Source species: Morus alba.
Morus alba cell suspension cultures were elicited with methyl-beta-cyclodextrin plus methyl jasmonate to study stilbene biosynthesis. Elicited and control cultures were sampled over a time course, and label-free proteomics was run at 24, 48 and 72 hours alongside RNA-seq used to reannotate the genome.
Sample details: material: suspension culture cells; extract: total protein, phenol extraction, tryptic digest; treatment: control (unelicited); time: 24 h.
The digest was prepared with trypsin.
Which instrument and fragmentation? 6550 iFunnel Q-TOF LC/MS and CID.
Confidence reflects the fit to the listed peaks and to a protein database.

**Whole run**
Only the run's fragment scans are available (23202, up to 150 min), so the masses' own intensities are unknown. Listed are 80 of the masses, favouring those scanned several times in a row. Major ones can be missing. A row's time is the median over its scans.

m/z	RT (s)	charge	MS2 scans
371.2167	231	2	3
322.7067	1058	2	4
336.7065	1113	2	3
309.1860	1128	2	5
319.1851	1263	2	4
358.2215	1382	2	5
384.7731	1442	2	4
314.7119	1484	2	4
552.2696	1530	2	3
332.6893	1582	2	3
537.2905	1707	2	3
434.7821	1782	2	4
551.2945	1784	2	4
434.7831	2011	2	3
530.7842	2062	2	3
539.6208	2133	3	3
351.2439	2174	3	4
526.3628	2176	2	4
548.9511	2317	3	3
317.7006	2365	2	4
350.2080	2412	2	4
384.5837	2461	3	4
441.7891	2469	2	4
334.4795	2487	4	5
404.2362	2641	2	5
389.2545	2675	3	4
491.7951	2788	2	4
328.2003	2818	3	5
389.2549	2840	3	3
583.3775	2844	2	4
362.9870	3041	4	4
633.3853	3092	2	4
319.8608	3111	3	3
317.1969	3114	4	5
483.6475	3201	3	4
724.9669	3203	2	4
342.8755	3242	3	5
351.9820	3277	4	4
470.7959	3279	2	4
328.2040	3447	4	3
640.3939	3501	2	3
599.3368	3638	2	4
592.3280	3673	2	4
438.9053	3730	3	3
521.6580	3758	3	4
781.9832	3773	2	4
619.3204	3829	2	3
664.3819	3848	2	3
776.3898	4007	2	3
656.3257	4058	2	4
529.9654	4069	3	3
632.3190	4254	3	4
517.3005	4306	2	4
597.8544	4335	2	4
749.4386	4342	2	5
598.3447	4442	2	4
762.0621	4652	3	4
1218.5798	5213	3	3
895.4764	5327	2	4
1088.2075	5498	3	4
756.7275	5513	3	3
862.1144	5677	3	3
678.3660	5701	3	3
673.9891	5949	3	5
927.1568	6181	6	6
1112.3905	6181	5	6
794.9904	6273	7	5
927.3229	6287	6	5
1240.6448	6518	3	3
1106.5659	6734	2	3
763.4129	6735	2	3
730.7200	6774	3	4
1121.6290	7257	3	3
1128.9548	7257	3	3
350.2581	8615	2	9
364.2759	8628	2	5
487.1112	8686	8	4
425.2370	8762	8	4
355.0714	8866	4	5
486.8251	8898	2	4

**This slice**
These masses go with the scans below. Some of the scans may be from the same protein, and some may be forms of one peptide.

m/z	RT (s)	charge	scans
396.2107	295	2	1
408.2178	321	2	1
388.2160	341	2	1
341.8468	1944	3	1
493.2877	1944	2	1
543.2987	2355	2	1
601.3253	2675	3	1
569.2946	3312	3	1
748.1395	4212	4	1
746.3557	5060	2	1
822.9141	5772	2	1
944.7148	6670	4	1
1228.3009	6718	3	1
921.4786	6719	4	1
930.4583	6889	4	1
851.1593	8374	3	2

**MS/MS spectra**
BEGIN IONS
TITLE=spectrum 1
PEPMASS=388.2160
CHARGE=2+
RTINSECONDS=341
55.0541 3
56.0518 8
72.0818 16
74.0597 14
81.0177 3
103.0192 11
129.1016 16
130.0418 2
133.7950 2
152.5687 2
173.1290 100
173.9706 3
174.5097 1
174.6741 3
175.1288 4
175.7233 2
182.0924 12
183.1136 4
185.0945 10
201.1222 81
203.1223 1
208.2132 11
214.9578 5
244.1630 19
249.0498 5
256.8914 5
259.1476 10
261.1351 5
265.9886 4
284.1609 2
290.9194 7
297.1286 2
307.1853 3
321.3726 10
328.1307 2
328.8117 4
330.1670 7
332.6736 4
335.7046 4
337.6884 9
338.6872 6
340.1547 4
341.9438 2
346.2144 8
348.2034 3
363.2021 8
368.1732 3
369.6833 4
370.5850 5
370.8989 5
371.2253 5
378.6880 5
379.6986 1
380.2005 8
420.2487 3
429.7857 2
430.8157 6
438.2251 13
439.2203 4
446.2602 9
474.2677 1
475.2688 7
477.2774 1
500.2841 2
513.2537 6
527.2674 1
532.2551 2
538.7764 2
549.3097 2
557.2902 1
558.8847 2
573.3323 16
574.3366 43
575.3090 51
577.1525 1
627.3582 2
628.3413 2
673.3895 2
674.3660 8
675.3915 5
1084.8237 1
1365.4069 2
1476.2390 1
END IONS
Annotated peaks:
244.1630: y2 +PK
446.2602: y4 +TT
575.3090: y5 +E
674.3660: y6 +V
337.6884: y6²⁺
201.1222: b2 +TV
330.1670: b3 +E
532.2551: b5 +TT
129.1016: y1-H2O
557.2902: y5-H2O
183.1136: b2-H2O
74.0597: a1
173.1290: a2
379.6986: p-NH3²⁺
72.0818: immonium V
Proposed peptides:
#1 TVETTPK | 85%
Protein: Pyruvate dehydrogenase E1 component subunit alpha-1 (L484_000057, W9SMJ1, Morus notabilis)

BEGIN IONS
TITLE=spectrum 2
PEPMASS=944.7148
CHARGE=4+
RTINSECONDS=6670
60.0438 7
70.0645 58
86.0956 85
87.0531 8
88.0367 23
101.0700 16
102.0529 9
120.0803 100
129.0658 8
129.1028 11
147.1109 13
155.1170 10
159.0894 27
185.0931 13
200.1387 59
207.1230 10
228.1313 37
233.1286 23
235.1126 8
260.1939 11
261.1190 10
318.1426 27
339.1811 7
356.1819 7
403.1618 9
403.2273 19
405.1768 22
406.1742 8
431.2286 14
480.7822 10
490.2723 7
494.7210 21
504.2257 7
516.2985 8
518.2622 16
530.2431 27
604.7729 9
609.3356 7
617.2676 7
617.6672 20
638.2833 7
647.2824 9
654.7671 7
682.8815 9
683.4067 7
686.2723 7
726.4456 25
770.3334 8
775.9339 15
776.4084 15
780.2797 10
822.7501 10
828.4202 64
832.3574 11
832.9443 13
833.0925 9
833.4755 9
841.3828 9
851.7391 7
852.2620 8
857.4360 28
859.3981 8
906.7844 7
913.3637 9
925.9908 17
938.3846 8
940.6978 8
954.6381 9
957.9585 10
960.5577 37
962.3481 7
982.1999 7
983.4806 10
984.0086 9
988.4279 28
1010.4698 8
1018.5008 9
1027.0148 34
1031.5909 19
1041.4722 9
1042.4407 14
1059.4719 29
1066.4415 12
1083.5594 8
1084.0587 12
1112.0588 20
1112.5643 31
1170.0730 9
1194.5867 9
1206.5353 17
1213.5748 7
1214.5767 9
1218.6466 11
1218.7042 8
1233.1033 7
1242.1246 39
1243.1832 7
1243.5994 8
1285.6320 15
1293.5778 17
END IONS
Annotated peaks:
147.1109: y1 +K
260.1939: y2 +I
726.4456: y8
960.5577: y10 +PH
480.7822: y10²⁺
1031.5909: y11 +A
516.2985: y11²⁺
609.3356: y12²⁺ +W
682.8815: y13²⁺ +F
775.9339: y15²⁺ +SV
832.9443: y16²⁺ +N
925.9908: y17²⁺ +W
617.6672: y17³⁺
983.4806: y18²⁺ +D
1027.0148: y19²⁺ +S
1083.5594: y20²⁺ +I
1112.0588: y21²⁺ +G
1242.1246: y23²⁺ +PY
828.4202: y23³⁺
1285.6320: y24²⁺ +S
857.4360: y24³⁺
228.1313: b2 +NI
617.2676: b5 +QTC(+57.02)
859.3981: b7 +LE
988.4279: b8 +E
1059.4719: b9 +A
1206.5353: b10 +F
1293.5778: b11 +S
129.1028: y1-H2O
1018.5008: y19-NH3²⁺
1233.1033: y23-H2O²⁺
841.3828: b7-H2O
1041.4722: b9-H2O
1042.4407: b9-NH3
87.0531: a1
200.1387: a2
129.0658: internal-GA
185.0931: internal-SP
318.1426: internal-PYG
403.1618: internal-C(+57.02)LE
405.1768: internal-SPYG
431.2286: internal-PYGI
60.0438: immonium S
70.0645: immonium P
86.0956: immonium L/I
101.0700: immonium Q
102.0529: immonium E
120.0803: immonium F
159.0894: immonium W
1084.0587: y20²⁺ 13C
1112.5643: y21²⁺ 13C
Proposed peptides:
#1 NIQTC(+57.02)LEEAFSPYGISDWNSVFWAPHPGGAAIIK | 99%
Protein: Stilbene synthase 4 (STS4, A0A1B2LQU7, Morus notabilis)

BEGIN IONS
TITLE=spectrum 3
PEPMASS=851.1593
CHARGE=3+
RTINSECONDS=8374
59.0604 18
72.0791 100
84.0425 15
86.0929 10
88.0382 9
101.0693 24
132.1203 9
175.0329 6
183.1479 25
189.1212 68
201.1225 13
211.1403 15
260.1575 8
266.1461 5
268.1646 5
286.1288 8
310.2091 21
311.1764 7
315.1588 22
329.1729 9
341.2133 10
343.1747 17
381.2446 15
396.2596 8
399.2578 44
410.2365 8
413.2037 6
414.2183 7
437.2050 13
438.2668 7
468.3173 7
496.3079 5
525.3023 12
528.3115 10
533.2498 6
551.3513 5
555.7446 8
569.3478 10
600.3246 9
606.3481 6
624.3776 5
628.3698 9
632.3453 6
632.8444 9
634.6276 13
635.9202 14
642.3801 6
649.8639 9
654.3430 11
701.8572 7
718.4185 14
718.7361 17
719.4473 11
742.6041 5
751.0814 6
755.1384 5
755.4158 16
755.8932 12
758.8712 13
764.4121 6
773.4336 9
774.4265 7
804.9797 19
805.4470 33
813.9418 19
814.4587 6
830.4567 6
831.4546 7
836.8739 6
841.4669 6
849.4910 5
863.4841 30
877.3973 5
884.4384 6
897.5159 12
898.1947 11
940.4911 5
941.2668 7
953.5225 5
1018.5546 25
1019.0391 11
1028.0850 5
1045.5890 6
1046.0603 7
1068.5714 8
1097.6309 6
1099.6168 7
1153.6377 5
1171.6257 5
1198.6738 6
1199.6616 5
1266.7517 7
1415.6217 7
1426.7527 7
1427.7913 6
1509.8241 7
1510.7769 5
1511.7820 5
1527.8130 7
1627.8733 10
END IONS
Annotated peaks:
189.1212: y2 +VA
399.2578: y4 +PI
343.1747: b3 +WGV
569.3478: b5 +LL
773.4336: b7 +GF
830.4567: b8 +G
1097.6309: b11 +PGL
1198.6738: b12 +T
1426.7527: b14 +VE
1527.8130: b15 +T
755.4158: b7-H2O
1509.8241: b15-H2O
268.1646: internal-PGL
310.2091: internal-VPI
72.0791: immonium V
101.0693: immonium Q
Proposed peptides:
#1 WGVLLGFGPGLTVETVVLQSVPIVA | 90%
Protein: Stilbene synthase 4 (STS4, A0A1B2LQU7, Morus notabilis)

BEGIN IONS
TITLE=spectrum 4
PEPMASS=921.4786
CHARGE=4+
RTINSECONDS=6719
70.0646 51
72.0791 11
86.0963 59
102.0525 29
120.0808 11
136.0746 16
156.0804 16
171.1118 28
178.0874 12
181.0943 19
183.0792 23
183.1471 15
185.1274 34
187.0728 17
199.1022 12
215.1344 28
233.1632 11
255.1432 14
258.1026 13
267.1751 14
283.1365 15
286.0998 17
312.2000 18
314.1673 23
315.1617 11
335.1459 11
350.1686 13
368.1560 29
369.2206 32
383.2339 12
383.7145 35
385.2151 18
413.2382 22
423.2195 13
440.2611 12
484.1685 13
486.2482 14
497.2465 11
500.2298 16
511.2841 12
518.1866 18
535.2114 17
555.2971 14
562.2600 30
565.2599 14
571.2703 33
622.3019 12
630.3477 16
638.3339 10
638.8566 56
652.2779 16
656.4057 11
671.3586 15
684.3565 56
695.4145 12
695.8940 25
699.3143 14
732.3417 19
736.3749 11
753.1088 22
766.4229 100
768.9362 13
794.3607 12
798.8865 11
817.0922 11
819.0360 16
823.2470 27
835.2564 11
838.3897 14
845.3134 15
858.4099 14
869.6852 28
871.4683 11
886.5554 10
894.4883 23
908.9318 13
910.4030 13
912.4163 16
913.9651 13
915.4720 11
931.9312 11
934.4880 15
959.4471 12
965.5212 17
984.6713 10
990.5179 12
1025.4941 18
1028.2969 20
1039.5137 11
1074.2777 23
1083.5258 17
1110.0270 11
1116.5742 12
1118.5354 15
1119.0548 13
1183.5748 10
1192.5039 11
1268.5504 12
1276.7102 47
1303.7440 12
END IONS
Annotated peaks:
369.2206: y3 +PPR
440.2611: y4 +A
766.4229: y8
383.7145: y8²⁺
894.4883: y9 +Q
965.5212: y10 +A
1276.7102: y13 +PTL
638.8566: y13²⁺
768.9362: y15²⁺ +FL
185.1274: b2 +AI
314.1673: b3 +E
385.2151: b4 +A
571.2703: b6 +EG
684.3565: b7 +I
255.1432: y2-NH3
630.3477: y13-NH3²⁺
70.0646: immonium P
72.0791: immonium V
86.0963: immonium L/I
120.0808: immonium F
136.0746: immonium Y
Proposed peptides:
#1 AIEAEGIPYTYVSSNLFAGYFLPTLAQPGATAPPR | 90%
Protein: NmrA-like domain-containing protein (L484_018564, W9QRT5, Morus notabilis)

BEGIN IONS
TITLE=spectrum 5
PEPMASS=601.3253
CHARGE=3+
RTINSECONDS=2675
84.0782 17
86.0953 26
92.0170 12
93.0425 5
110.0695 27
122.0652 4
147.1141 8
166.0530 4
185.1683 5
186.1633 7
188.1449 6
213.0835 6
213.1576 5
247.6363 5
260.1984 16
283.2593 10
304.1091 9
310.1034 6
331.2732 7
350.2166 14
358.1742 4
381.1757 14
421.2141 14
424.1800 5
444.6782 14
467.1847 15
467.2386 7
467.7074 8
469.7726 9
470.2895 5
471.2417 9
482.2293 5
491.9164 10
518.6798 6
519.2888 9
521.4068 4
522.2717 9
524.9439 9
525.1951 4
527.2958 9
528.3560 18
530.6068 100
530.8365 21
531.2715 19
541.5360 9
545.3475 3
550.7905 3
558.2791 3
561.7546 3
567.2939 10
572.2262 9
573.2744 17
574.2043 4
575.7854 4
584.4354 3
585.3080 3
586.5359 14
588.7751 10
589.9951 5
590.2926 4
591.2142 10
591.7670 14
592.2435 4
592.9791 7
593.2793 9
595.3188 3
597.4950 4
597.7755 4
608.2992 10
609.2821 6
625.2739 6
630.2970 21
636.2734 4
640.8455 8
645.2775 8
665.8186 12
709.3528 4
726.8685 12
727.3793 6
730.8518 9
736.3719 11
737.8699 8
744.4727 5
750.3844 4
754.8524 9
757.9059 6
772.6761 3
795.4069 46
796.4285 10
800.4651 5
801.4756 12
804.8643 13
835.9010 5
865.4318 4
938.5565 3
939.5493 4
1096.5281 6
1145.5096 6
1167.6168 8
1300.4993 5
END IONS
Annotated peaks:
147.1141: y1 +K
260.1984: y2 +I
744.4727: y7
801.4756: y8 +G
938.5565: y9 +H
469.7726: y9²⁺
527.2958: y10²⁺ +D
1167.6168: y11 +N
640.8455: y12²⁺ +L
726.8685: y14²⁺ +GD
795.4069: y15²⁺ +H
530.6068: y15³⁺
213.1576: b2 +LV
350.2166: b3 +H
522.2717: b5 +GD
573.2744: b11²⁺
736.3719: b14²⁺ +LVN
575.7854: y11-NH3²⁺
185.1683: a2
595.3188: p-H2O³⁺
86.0953: immonium L/I
110.0695: immonium H
Proposed peptides:
#1 LVHGDLNDHGSLVNAIK | 99%
Protein: NmrA-like domain-containing protein (L484_018564, W9QRT5, Morus notabilis)

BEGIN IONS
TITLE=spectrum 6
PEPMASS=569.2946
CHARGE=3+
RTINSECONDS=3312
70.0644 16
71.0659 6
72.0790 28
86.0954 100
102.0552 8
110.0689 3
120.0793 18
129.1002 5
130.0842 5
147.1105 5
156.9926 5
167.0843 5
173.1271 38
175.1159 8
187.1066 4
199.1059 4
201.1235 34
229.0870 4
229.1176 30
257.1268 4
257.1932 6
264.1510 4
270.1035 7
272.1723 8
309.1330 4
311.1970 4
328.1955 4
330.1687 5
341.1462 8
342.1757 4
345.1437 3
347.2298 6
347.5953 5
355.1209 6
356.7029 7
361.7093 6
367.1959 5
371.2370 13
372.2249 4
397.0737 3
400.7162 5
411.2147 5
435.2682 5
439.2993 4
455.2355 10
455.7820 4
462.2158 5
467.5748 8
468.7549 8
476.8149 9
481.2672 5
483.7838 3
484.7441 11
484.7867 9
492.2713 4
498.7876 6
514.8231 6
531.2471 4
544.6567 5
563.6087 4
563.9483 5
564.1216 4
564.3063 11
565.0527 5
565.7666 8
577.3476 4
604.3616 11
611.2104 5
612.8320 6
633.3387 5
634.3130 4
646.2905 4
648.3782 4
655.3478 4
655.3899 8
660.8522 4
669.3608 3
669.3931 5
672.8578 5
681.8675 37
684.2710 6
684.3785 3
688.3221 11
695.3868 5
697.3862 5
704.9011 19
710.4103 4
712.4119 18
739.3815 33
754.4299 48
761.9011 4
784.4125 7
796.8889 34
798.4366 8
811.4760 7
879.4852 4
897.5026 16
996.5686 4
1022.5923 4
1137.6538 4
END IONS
Annotated peaks:
147.1105: y1 +K
604.3616: y5
1022.5923: y9
633.3387: y11²⁺ +EN
681.8675: y12²⁺ +P
739.3815: y13²⁺ +D
796.8889: y14²⁺ +D
229.1176: b2 +LD
684.2710: b6
129.1002: y1-H2O
130.0842: y1-NH3
672.8578: y12-H2O²⁺
201.1235: a2
563.6087: p-NH3³⁺
341.1462: internal-PEN
70.0644: immonium P
86.0954: immonium L/I
102.0552: immonium E
120.0793: immonium F
563.9483: p-NH3³⁺ 13C
Proposed peptides:
#1 LDDPENASFLESIKK | 99%
Protein: UBA and UBX domain-containing protein (L484_014152, W9RY20, Morus notabilis)

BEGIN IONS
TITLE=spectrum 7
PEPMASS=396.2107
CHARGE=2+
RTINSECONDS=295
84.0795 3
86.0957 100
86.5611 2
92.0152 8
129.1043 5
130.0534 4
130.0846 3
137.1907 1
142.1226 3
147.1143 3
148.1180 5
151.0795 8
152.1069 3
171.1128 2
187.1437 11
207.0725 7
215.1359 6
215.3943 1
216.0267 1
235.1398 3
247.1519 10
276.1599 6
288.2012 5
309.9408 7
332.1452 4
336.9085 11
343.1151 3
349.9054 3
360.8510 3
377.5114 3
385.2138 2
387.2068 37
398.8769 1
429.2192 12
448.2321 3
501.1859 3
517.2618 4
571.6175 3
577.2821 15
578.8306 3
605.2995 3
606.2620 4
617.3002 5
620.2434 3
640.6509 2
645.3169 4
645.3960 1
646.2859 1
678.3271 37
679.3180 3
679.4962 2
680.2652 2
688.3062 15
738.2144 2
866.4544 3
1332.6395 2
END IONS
Annotated peaks:
147.1143: y1 +K
276.1599: y2 +E
448.2321: y4 +TA
577.2821: y5 +E
678.3271: y6 +T
215.1359: b2 +LT
645.3169: b6
130.0846: y1-NH3
187.1437: a2
387.2068: p-H2O²⁺
332.1452: internal-TET
84.0795: immonium K-NH3
86.0957: immonium L/I
Proposed peptides:
#1 LTETAEK | 95%
Protein: Stromal 70 kDa heat shock-related protein (L484_002330, W9R0D5, Morus notabilis)

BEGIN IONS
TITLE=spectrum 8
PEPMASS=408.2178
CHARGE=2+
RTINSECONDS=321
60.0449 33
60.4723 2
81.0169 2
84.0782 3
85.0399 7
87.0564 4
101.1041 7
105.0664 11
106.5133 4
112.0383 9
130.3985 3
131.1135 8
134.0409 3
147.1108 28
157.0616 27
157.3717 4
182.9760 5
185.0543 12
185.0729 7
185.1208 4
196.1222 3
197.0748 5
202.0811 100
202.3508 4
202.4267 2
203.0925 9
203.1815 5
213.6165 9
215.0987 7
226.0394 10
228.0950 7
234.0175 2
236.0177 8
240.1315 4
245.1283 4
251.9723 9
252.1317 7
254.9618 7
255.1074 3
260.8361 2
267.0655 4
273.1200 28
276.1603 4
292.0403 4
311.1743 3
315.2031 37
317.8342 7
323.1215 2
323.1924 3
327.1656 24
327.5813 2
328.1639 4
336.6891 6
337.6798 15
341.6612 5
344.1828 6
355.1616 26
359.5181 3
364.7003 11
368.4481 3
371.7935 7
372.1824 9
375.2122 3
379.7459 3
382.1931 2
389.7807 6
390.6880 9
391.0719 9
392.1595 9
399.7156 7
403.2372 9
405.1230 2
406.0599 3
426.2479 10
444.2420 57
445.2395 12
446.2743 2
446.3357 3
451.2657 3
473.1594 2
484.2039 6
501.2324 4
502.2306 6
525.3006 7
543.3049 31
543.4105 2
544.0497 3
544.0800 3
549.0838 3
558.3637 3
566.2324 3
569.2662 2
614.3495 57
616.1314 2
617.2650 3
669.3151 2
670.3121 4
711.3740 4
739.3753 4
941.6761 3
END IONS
Annotated peaks:
147.1108: y1 +K
315.2031: y3 +PA
444.2420: y4 +E
543.3049: y5 +V
614.3495: y6 +A
364.7003: y7²⁺ +N
202.0811: b2 +SN
273.1200: b3 +A
372.1824: b4 +V
501.2324: b5 +E
669.3151: b7 +PA
213.6165: y4-H2O²⁺
525.3006: y5-H2O
711.3740: y7-NH3
185.0543: b2-NH3
255.1074: b3-H2O
355.1616: b4-NH3
484.2039: b5-NH3
60.0449: a1
245.1283: a3
Proposed peptides:
#1 SNAVEPAK | 99%
Protein: NmrA-like domain-containing protein (L484_018564, W9QRT5, Morus notabilis)

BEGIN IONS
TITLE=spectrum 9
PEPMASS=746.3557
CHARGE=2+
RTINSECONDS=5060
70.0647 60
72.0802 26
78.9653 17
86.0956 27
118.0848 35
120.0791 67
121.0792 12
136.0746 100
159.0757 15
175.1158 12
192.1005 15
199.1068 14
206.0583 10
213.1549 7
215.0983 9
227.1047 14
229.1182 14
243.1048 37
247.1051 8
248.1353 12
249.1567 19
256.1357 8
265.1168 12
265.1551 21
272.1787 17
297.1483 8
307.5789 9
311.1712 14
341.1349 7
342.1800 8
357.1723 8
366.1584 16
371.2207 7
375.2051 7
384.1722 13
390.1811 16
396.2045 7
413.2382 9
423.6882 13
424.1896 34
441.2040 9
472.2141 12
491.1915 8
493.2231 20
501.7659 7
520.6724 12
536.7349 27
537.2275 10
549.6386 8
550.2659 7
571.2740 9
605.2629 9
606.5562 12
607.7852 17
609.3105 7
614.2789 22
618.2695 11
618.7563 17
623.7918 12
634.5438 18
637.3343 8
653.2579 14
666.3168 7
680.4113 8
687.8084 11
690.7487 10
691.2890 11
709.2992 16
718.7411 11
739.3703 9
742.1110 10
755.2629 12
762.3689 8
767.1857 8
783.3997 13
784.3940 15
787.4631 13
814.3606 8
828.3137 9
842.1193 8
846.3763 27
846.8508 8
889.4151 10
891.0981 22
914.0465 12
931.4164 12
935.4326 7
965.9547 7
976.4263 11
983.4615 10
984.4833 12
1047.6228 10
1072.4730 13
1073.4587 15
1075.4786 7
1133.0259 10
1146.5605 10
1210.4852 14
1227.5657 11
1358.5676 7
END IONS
Annotated peaks:
118.0848: y1 +V
265.1551: y2 +F
783.3997: y6
265.1168: b2 +YT
366.1584: b3 +T
709.2992: b6 +VDE
1227.5657: b10
247.1051: b2-H2O
691.2890: b6-H2O
72.0802: immonium V
86.0956: immonium L/I
120.0791: immonium F
136.0746: immonium Y
Proposed peptides:
#1 YTTVDEYLNQFV | 90%
Protein: NmrA-like domain-containing protein (L484_018564, W9QRT5, Morus notabilis)

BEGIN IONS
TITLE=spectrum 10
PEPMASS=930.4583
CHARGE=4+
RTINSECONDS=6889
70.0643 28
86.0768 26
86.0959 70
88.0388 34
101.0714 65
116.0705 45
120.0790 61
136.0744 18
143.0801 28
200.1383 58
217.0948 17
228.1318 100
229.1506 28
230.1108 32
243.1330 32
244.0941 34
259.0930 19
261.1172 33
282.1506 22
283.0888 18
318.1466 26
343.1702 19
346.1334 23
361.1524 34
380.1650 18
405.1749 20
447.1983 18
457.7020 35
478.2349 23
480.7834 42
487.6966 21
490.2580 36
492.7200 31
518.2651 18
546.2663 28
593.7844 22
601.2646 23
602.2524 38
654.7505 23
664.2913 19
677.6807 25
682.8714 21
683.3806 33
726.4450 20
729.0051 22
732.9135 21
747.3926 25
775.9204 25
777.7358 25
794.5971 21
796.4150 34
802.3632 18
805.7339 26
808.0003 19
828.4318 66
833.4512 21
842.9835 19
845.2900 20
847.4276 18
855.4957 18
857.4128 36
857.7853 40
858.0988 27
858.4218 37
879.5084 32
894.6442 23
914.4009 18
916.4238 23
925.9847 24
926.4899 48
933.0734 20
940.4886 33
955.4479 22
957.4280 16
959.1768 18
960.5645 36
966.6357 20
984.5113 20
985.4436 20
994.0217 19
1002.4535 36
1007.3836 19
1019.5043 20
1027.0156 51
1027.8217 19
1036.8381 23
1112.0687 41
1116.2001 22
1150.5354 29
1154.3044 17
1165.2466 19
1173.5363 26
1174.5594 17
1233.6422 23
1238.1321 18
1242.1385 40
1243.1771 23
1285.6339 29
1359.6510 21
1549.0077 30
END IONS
Against scan 2, the neutral mass is about 57.03 Da lighter. The peaks in common include that scan's y13²⁺, y15²⁺, y17²⁺, y19²⁺, y21²⁺, y23²⁺, y23³⁺ and y24²⁺. Shifted by that mass: scan 2's b7 to 802.3632, b9 to 1002.4535.
Annotated peaks:
726.4450: y8
960.5645: y10 +PH
480.7834: y10²⁺
682.8714: y13²⁺ +FWA
775.9204: y15²⁺ +SV
925.9847: y17²⁺ +WN
1027.0156: y19²⁺ +SD
1112.0687: y21²⁺ +GI
1242.1385: y23²⁺ +PY
828.4318: y23³⁺
1285.6339: y24²⁺ +S
228.1318: b2 +NI
802.3632: b7
1002.4535: b9 +EA
914.4009: b8-NH3
985.4436: b9-NH3
200.1383: a2
318.1466: internal-TCL
405.1749: internal-SPYG
70.0643: immonium P
86.0959: immonium L/I
88.0388: immonium D
101.0714: immonium Q
120.0790: immonium F
136.0744: immonium Y
926.4899: y17²⁺ 13C
Proposed peptides:
#1 NIQTCLEEAFSPYGISDWNSVFWAPHPGGAAIIK | 90%
Protein: Stilbene synthase 4 (STS4, A0A1B2LQU7, Morus notabilis)

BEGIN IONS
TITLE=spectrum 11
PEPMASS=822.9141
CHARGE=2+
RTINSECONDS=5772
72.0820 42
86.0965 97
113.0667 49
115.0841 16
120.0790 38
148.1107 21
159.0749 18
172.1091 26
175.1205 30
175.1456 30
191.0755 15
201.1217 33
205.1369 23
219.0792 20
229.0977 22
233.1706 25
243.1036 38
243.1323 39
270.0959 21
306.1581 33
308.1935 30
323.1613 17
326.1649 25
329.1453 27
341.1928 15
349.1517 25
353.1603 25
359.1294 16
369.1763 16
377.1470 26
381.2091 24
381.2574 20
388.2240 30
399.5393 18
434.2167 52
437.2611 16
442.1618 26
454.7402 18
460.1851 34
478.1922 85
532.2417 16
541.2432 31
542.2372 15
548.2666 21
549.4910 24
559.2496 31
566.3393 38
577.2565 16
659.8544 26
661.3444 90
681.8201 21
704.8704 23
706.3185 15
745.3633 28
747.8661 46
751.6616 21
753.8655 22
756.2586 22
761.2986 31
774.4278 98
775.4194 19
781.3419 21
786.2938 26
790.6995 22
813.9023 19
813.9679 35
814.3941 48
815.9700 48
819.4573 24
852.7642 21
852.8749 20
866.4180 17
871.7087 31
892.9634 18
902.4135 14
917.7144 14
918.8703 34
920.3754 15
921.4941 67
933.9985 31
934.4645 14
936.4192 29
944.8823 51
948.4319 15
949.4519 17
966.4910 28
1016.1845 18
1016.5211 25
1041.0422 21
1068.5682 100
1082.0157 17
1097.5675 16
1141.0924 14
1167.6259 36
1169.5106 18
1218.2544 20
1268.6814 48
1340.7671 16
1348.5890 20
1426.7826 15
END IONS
Annotated peaks:
175.1205: y1 +R
306.1581: y2 +M
434.2167: y3 +Q
548.2666: y4 +N
661.3444: y5 +L
774.4278: y6 +I
921.4941: y7 +F
1068.5682: y8 +F
1167.6259: y9 +V
1268.6814: y10 +T
219.0792: b2 +MS
377.1470: b4 +SA
478.1922: b5 +T
577.2565: b6 +V
1097.5675: b10
704.8704: y12-H2O²⁺
460.1851: b5-H2O
559.2496: b6-H2O
706.3185: b7-H2O
349.1517: a4
813.9023: p-H2O²⁺
814.3941: p-NH3²⁺
72.0820: immonium V
86.0965: immonium L/I
120.0790: immonium F
Proposed peptides:
#1 MSSATVFFILNQMR | 99%
Protein: Stilbene synthase 4 (STS4, A0A1B2LQU7, Morus notabilis)

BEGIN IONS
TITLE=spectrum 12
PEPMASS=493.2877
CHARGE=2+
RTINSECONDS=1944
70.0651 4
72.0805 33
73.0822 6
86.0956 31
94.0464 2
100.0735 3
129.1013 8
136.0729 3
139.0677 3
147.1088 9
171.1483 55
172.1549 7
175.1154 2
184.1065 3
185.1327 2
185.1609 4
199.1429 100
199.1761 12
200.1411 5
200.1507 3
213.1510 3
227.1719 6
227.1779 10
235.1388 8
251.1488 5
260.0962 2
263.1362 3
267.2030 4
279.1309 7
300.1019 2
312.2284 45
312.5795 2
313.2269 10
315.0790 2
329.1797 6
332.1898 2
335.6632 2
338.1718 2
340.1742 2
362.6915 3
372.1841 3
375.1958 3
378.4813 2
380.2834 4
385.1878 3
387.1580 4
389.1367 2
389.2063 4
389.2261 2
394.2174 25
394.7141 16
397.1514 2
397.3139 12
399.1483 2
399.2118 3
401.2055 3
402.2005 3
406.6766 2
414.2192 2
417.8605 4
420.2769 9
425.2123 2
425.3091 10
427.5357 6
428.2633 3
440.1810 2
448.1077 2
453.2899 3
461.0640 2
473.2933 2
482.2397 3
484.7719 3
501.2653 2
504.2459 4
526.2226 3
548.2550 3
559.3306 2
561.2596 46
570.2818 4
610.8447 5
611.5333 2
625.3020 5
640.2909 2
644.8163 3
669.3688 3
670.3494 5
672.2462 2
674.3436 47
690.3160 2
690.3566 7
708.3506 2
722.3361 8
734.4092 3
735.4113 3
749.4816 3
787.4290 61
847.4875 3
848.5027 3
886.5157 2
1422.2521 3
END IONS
Annotated peaks:
332.1898: y3 +NAK
504.2459: y5 +DG
561.2596: y6 +G
674.3436: y7 +L
787.4290: y8 +I
394.2174: y8²⁺
199.1429: b2 +VV
312.2284: b3 +I
425.3091: b4 +L
129.1013: y1-H2O
372.1841: y4-NH3
171.1483: a2
397.3139: a4
484.7719: p-NH3²⁺
72.0805: immonium V
86.0956: immonium L/I
Proposed peptides:
#1 VVILGDGNAK | 99%
Protein: NmrA-like domain-containing protein (L484_018564, W9QRT5, Morus notabilis)

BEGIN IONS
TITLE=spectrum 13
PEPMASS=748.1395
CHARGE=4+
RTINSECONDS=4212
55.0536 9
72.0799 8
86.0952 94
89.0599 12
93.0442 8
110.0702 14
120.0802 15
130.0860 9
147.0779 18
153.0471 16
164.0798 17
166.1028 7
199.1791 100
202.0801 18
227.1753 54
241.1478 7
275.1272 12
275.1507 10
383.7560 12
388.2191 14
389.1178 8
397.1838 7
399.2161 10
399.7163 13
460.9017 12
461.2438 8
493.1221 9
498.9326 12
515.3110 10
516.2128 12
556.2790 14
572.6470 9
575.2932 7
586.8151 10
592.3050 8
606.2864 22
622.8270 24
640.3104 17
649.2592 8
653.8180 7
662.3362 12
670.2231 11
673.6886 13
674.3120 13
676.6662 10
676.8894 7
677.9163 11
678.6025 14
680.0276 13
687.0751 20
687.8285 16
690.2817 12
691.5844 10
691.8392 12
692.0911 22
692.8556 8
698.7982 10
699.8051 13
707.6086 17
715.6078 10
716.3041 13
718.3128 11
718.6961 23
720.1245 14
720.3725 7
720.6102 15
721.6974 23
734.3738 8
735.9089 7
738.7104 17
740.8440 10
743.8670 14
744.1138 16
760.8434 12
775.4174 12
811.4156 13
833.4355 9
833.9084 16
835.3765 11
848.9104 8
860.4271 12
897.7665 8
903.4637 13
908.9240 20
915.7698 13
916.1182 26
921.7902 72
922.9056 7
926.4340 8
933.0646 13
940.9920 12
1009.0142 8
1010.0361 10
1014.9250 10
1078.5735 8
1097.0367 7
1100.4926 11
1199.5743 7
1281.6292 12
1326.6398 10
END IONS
Annotated peaks:
399.2161: y8²⁺
586.8151: y11²⁺ +FID
460.9017: y13³⁺ +HA
833.4355: y16²⁺ +GDI
1009.0142: y19²⁺ +HTI
718.6961: y20³⁺ +H
921.7902: y25³⁺
227.1753: b2 +LI
461.2438: b12³⁺
1097.0367: b19²⁺
199.1791: a2
743.8670: p-NH3⁴⁺
86.0952: immonium L/I
110.0702: immonium H
120.0802: immonium F
744.1138: p-NH3⁴⁺ 13C
Proposed peptides:
#1 LIGQFNYHHTIGDIHAFIDASRPGGPR | 90%
Protein: UBA and UBX domain-containing protein (L484_014152, W9RY20, Morus notabilis)

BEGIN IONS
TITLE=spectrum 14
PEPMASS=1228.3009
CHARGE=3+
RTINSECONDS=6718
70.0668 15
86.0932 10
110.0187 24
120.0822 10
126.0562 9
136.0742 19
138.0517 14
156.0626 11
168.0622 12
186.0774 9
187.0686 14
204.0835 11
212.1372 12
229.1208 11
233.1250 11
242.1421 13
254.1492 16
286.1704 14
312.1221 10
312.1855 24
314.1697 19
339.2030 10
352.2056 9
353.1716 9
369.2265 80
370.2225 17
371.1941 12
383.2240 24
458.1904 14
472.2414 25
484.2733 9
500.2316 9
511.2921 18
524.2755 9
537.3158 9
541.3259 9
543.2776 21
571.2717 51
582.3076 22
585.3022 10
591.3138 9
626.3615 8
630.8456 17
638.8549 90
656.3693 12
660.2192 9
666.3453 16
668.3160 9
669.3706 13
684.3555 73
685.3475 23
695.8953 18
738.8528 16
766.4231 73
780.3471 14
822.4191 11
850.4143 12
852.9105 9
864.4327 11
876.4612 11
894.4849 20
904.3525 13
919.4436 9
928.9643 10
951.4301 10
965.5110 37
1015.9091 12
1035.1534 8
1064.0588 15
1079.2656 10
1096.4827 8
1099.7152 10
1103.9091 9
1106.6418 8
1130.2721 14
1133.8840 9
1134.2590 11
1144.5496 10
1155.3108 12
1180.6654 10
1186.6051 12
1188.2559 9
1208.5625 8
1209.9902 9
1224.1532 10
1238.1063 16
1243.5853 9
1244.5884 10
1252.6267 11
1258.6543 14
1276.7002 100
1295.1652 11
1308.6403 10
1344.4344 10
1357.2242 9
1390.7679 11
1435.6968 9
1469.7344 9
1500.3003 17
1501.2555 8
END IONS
Same neutral mass as scan 4, in a different charge state and at about the same time. Shared peaks include scan 4's b6, b7, y3, y8, y9, y10, y13 and y13²⁺.
Annotated peaks:
369.2265: y3 +PPR
669.3706: y7
766.4231: y8 +P
894.4849: y9 +Q
965.5110: y10 +A
1276.7002: y13 +PTL
638.8549: y13²⁺
314.1697: b3 +AIE
571.2717: b6 +AEG
684.3555: b7 +I
1208.5625: b11
524.2755: y5-NH3
876.4612: y9-H2O
666.3453: b7-H2O
286.1704: a3
543.2776: a6
371.1941: internal-AEGI
70.0668: immonium P
120.0822: immonium F
136.0742: immonium Y
Proposed peptides:
#1 AIEAEGIPYTYVSSNLFAGYFLPTLAQPGATAPPR | 90%
Protein: NmrA-like domain-containing protein (L484_018564, W9QRT5, Morus notabilis)

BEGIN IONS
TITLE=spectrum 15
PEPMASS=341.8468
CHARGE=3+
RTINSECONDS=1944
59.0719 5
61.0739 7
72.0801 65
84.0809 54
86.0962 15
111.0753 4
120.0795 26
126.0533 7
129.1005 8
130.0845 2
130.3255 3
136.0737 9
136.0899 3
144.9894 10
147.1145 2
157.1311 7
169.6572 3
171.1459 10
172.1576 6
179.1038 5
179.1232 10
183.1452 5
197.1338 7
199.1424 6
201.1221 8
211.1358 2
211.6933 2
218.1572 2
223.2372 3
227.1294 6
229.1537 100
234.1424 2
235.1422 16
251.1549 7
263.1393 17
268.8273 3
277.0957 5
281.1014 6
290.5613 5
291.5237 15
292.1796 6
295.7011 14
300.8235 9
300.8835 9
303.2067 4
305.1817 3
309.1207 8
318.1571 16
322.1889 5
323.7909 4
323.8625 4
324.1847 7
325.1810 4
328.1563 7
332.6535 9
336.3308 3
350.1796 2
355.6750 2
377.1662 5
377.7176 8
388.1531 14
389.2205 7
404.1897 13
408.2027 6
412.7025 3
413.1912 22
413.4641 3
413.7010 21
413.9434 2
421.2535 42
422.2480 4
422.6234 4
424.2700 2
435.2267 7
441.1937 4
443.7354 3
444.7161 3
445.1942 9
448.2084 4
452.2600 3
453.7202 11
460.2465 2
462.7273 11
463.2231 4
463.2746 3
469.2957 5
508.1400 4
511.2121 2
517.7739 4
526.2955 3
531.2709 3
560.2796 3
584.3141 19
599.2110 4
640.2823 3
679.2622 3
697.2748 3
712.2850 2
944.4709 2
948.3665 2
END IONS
Annotated peaks: nothing assigned
Proposed peptides: not identified

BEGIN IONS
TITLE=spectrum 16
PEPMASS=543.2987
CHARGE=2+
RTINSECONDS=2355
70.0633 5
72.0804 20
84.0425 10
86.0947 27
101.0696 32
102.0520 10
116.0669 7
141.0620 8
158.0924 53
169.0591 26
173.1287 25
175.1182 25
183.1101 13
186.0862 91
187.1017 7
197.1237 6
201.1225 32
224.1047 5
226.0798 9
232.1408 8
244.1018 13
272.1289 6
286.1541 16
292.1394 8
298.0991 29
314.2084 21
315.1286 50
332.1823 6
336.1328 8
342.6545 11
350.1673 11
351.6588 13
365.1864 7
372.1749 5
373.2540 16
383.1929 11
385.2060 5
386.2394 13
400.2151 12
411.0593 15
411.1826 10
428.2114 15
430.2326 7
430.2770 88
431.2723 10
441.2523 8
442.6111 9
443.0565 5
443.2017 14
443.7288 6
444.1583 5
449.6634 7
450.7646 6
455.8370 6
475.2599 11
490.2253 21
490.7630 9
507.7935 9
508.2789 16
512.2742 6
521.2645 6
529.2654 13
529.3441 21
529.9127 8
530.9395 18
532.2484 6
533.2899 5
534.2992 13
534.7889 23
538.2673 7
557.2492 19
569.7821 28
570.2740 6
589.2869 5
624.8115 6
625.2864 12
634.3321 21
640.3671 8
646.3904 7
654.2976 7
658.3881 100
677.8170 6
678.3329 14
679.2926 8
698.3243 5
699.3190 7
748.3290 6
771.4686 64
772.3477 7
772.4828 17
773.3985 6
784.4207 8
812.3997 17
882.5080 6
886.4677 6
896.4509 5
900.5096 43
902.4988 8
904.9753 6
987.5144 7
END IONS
Annotated peaks:
175.1182: y1 +R
373.2540: y3 +VV
430.2770: y4 +G
529.3441: y5 +V
658.3881: y6 +E
771.4686: y7 +I
386.2394: y7²⁺
900.5096: y8 +E
450.7646: y8²⁺
186.0862: b2 +AN
315.1286: b3 +E
428.2114: b4 +I
557.2492: b5 +E
882.5080: y8-H2O
169.0591: b2-NH3
298.0991: b3-NH3
411.1826: b4-NH3
158.0924: a2
400.2151: a4
534.2992: p-H2O²⁺
534.7889: p-NH3²⁺
372.1749: internal-EIE
385.2060: internal-EVGV
72.0804: immonium V
86.0947: immonium L/I
Proposed peptides:
#1 ANEIEVGVVR | 90%
Protein: Proteasome subunit alpha type-6 (L484_008166, W9SHH6, Morus notabilis)

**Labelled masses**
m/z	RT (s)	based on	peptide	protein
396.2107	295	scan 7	LTETAEK	Stromal 70 kDa heat shock-related protein (W9R0D5)
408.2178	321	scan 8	SNAVEPAK	NmrA-like domain-containing protein (W9QRT5)
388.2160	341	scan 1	TVETTPK	Pyruvate dehydrogenase E1 component subunit alpha-1 (W9SMJ1)
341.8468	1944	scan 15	unassigned	-
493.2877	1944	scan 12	VVILGDGNAK	NmrA-like domain-containing protein (W9QRT5)
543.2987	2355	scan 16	ANEIEVGVVR	Proteasome subunit alpha type-6 (W9SHH6)
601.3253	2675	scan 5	LVHGDLNDHGSLVNAIK	NmrA-like domain-containing protein (W9QRT5)
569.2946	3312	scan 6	LDDPENASFLESIKK	UBA and UBX domain-containing protein (W9RY20)
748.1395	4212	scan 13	LIGQFNYHHTIGDIHAFIDASRPGGPR	UBA and UBX domain-containing protein (W9RY20)
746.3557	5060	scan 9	YTTVDEYLNQFV	NmrA-like domain-containing protein (W9QRT5)
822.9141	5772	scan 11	MSSATVFFILNQMR	STS4
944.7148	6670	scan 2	NIQTC(+57.02)LEEAFSPYGISDWNSVFWAPHPGGAAIIK	STS4
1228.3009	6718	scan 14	AIEAEGIPYTYVSSNLFAGYFLPTLAQPGATAPPR	NmrA-like domain-containing protein (W9QRT5)
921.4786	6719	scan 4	AIEAEGIPYTYVSSNLFAGYFLPTLAQPGATAPPR	NmrA-like domain-containing protein (W9QRT5)
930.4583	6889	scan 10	NIQTCLEEAFSPYGISDWNSVFWAPHPGGAAIIK	STS4
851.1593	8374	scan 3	WGVLLGFGPGLTVETVVLQSVPIVA	STS4

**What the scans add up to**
- Scans 2, 3, 10 and 11: 3 peptides of Stilbene synthase 4 (STS4, A0A1B2LQU7, Morus notabilis). These scans cover residues 286-319, 345-358 and 375-399 of its 399 residues.
- Scans 4, 5, 8, 9, 12 and 14: 5 peptides of NmrA-like domain-containing protein (L484_018564, W9QRT5, Morus notabilis). These scans cover residues 161-177, 222-229, 241-275, 278-287 and 399-410 of its 410 residues.
- Scans 6 and 13: 2 peptides of UBA and UBX domain-containing protein (L484_014152, W9RY20, Morus notabilis). These scans cover residues 131-145 and 236-262 of its 297 residues.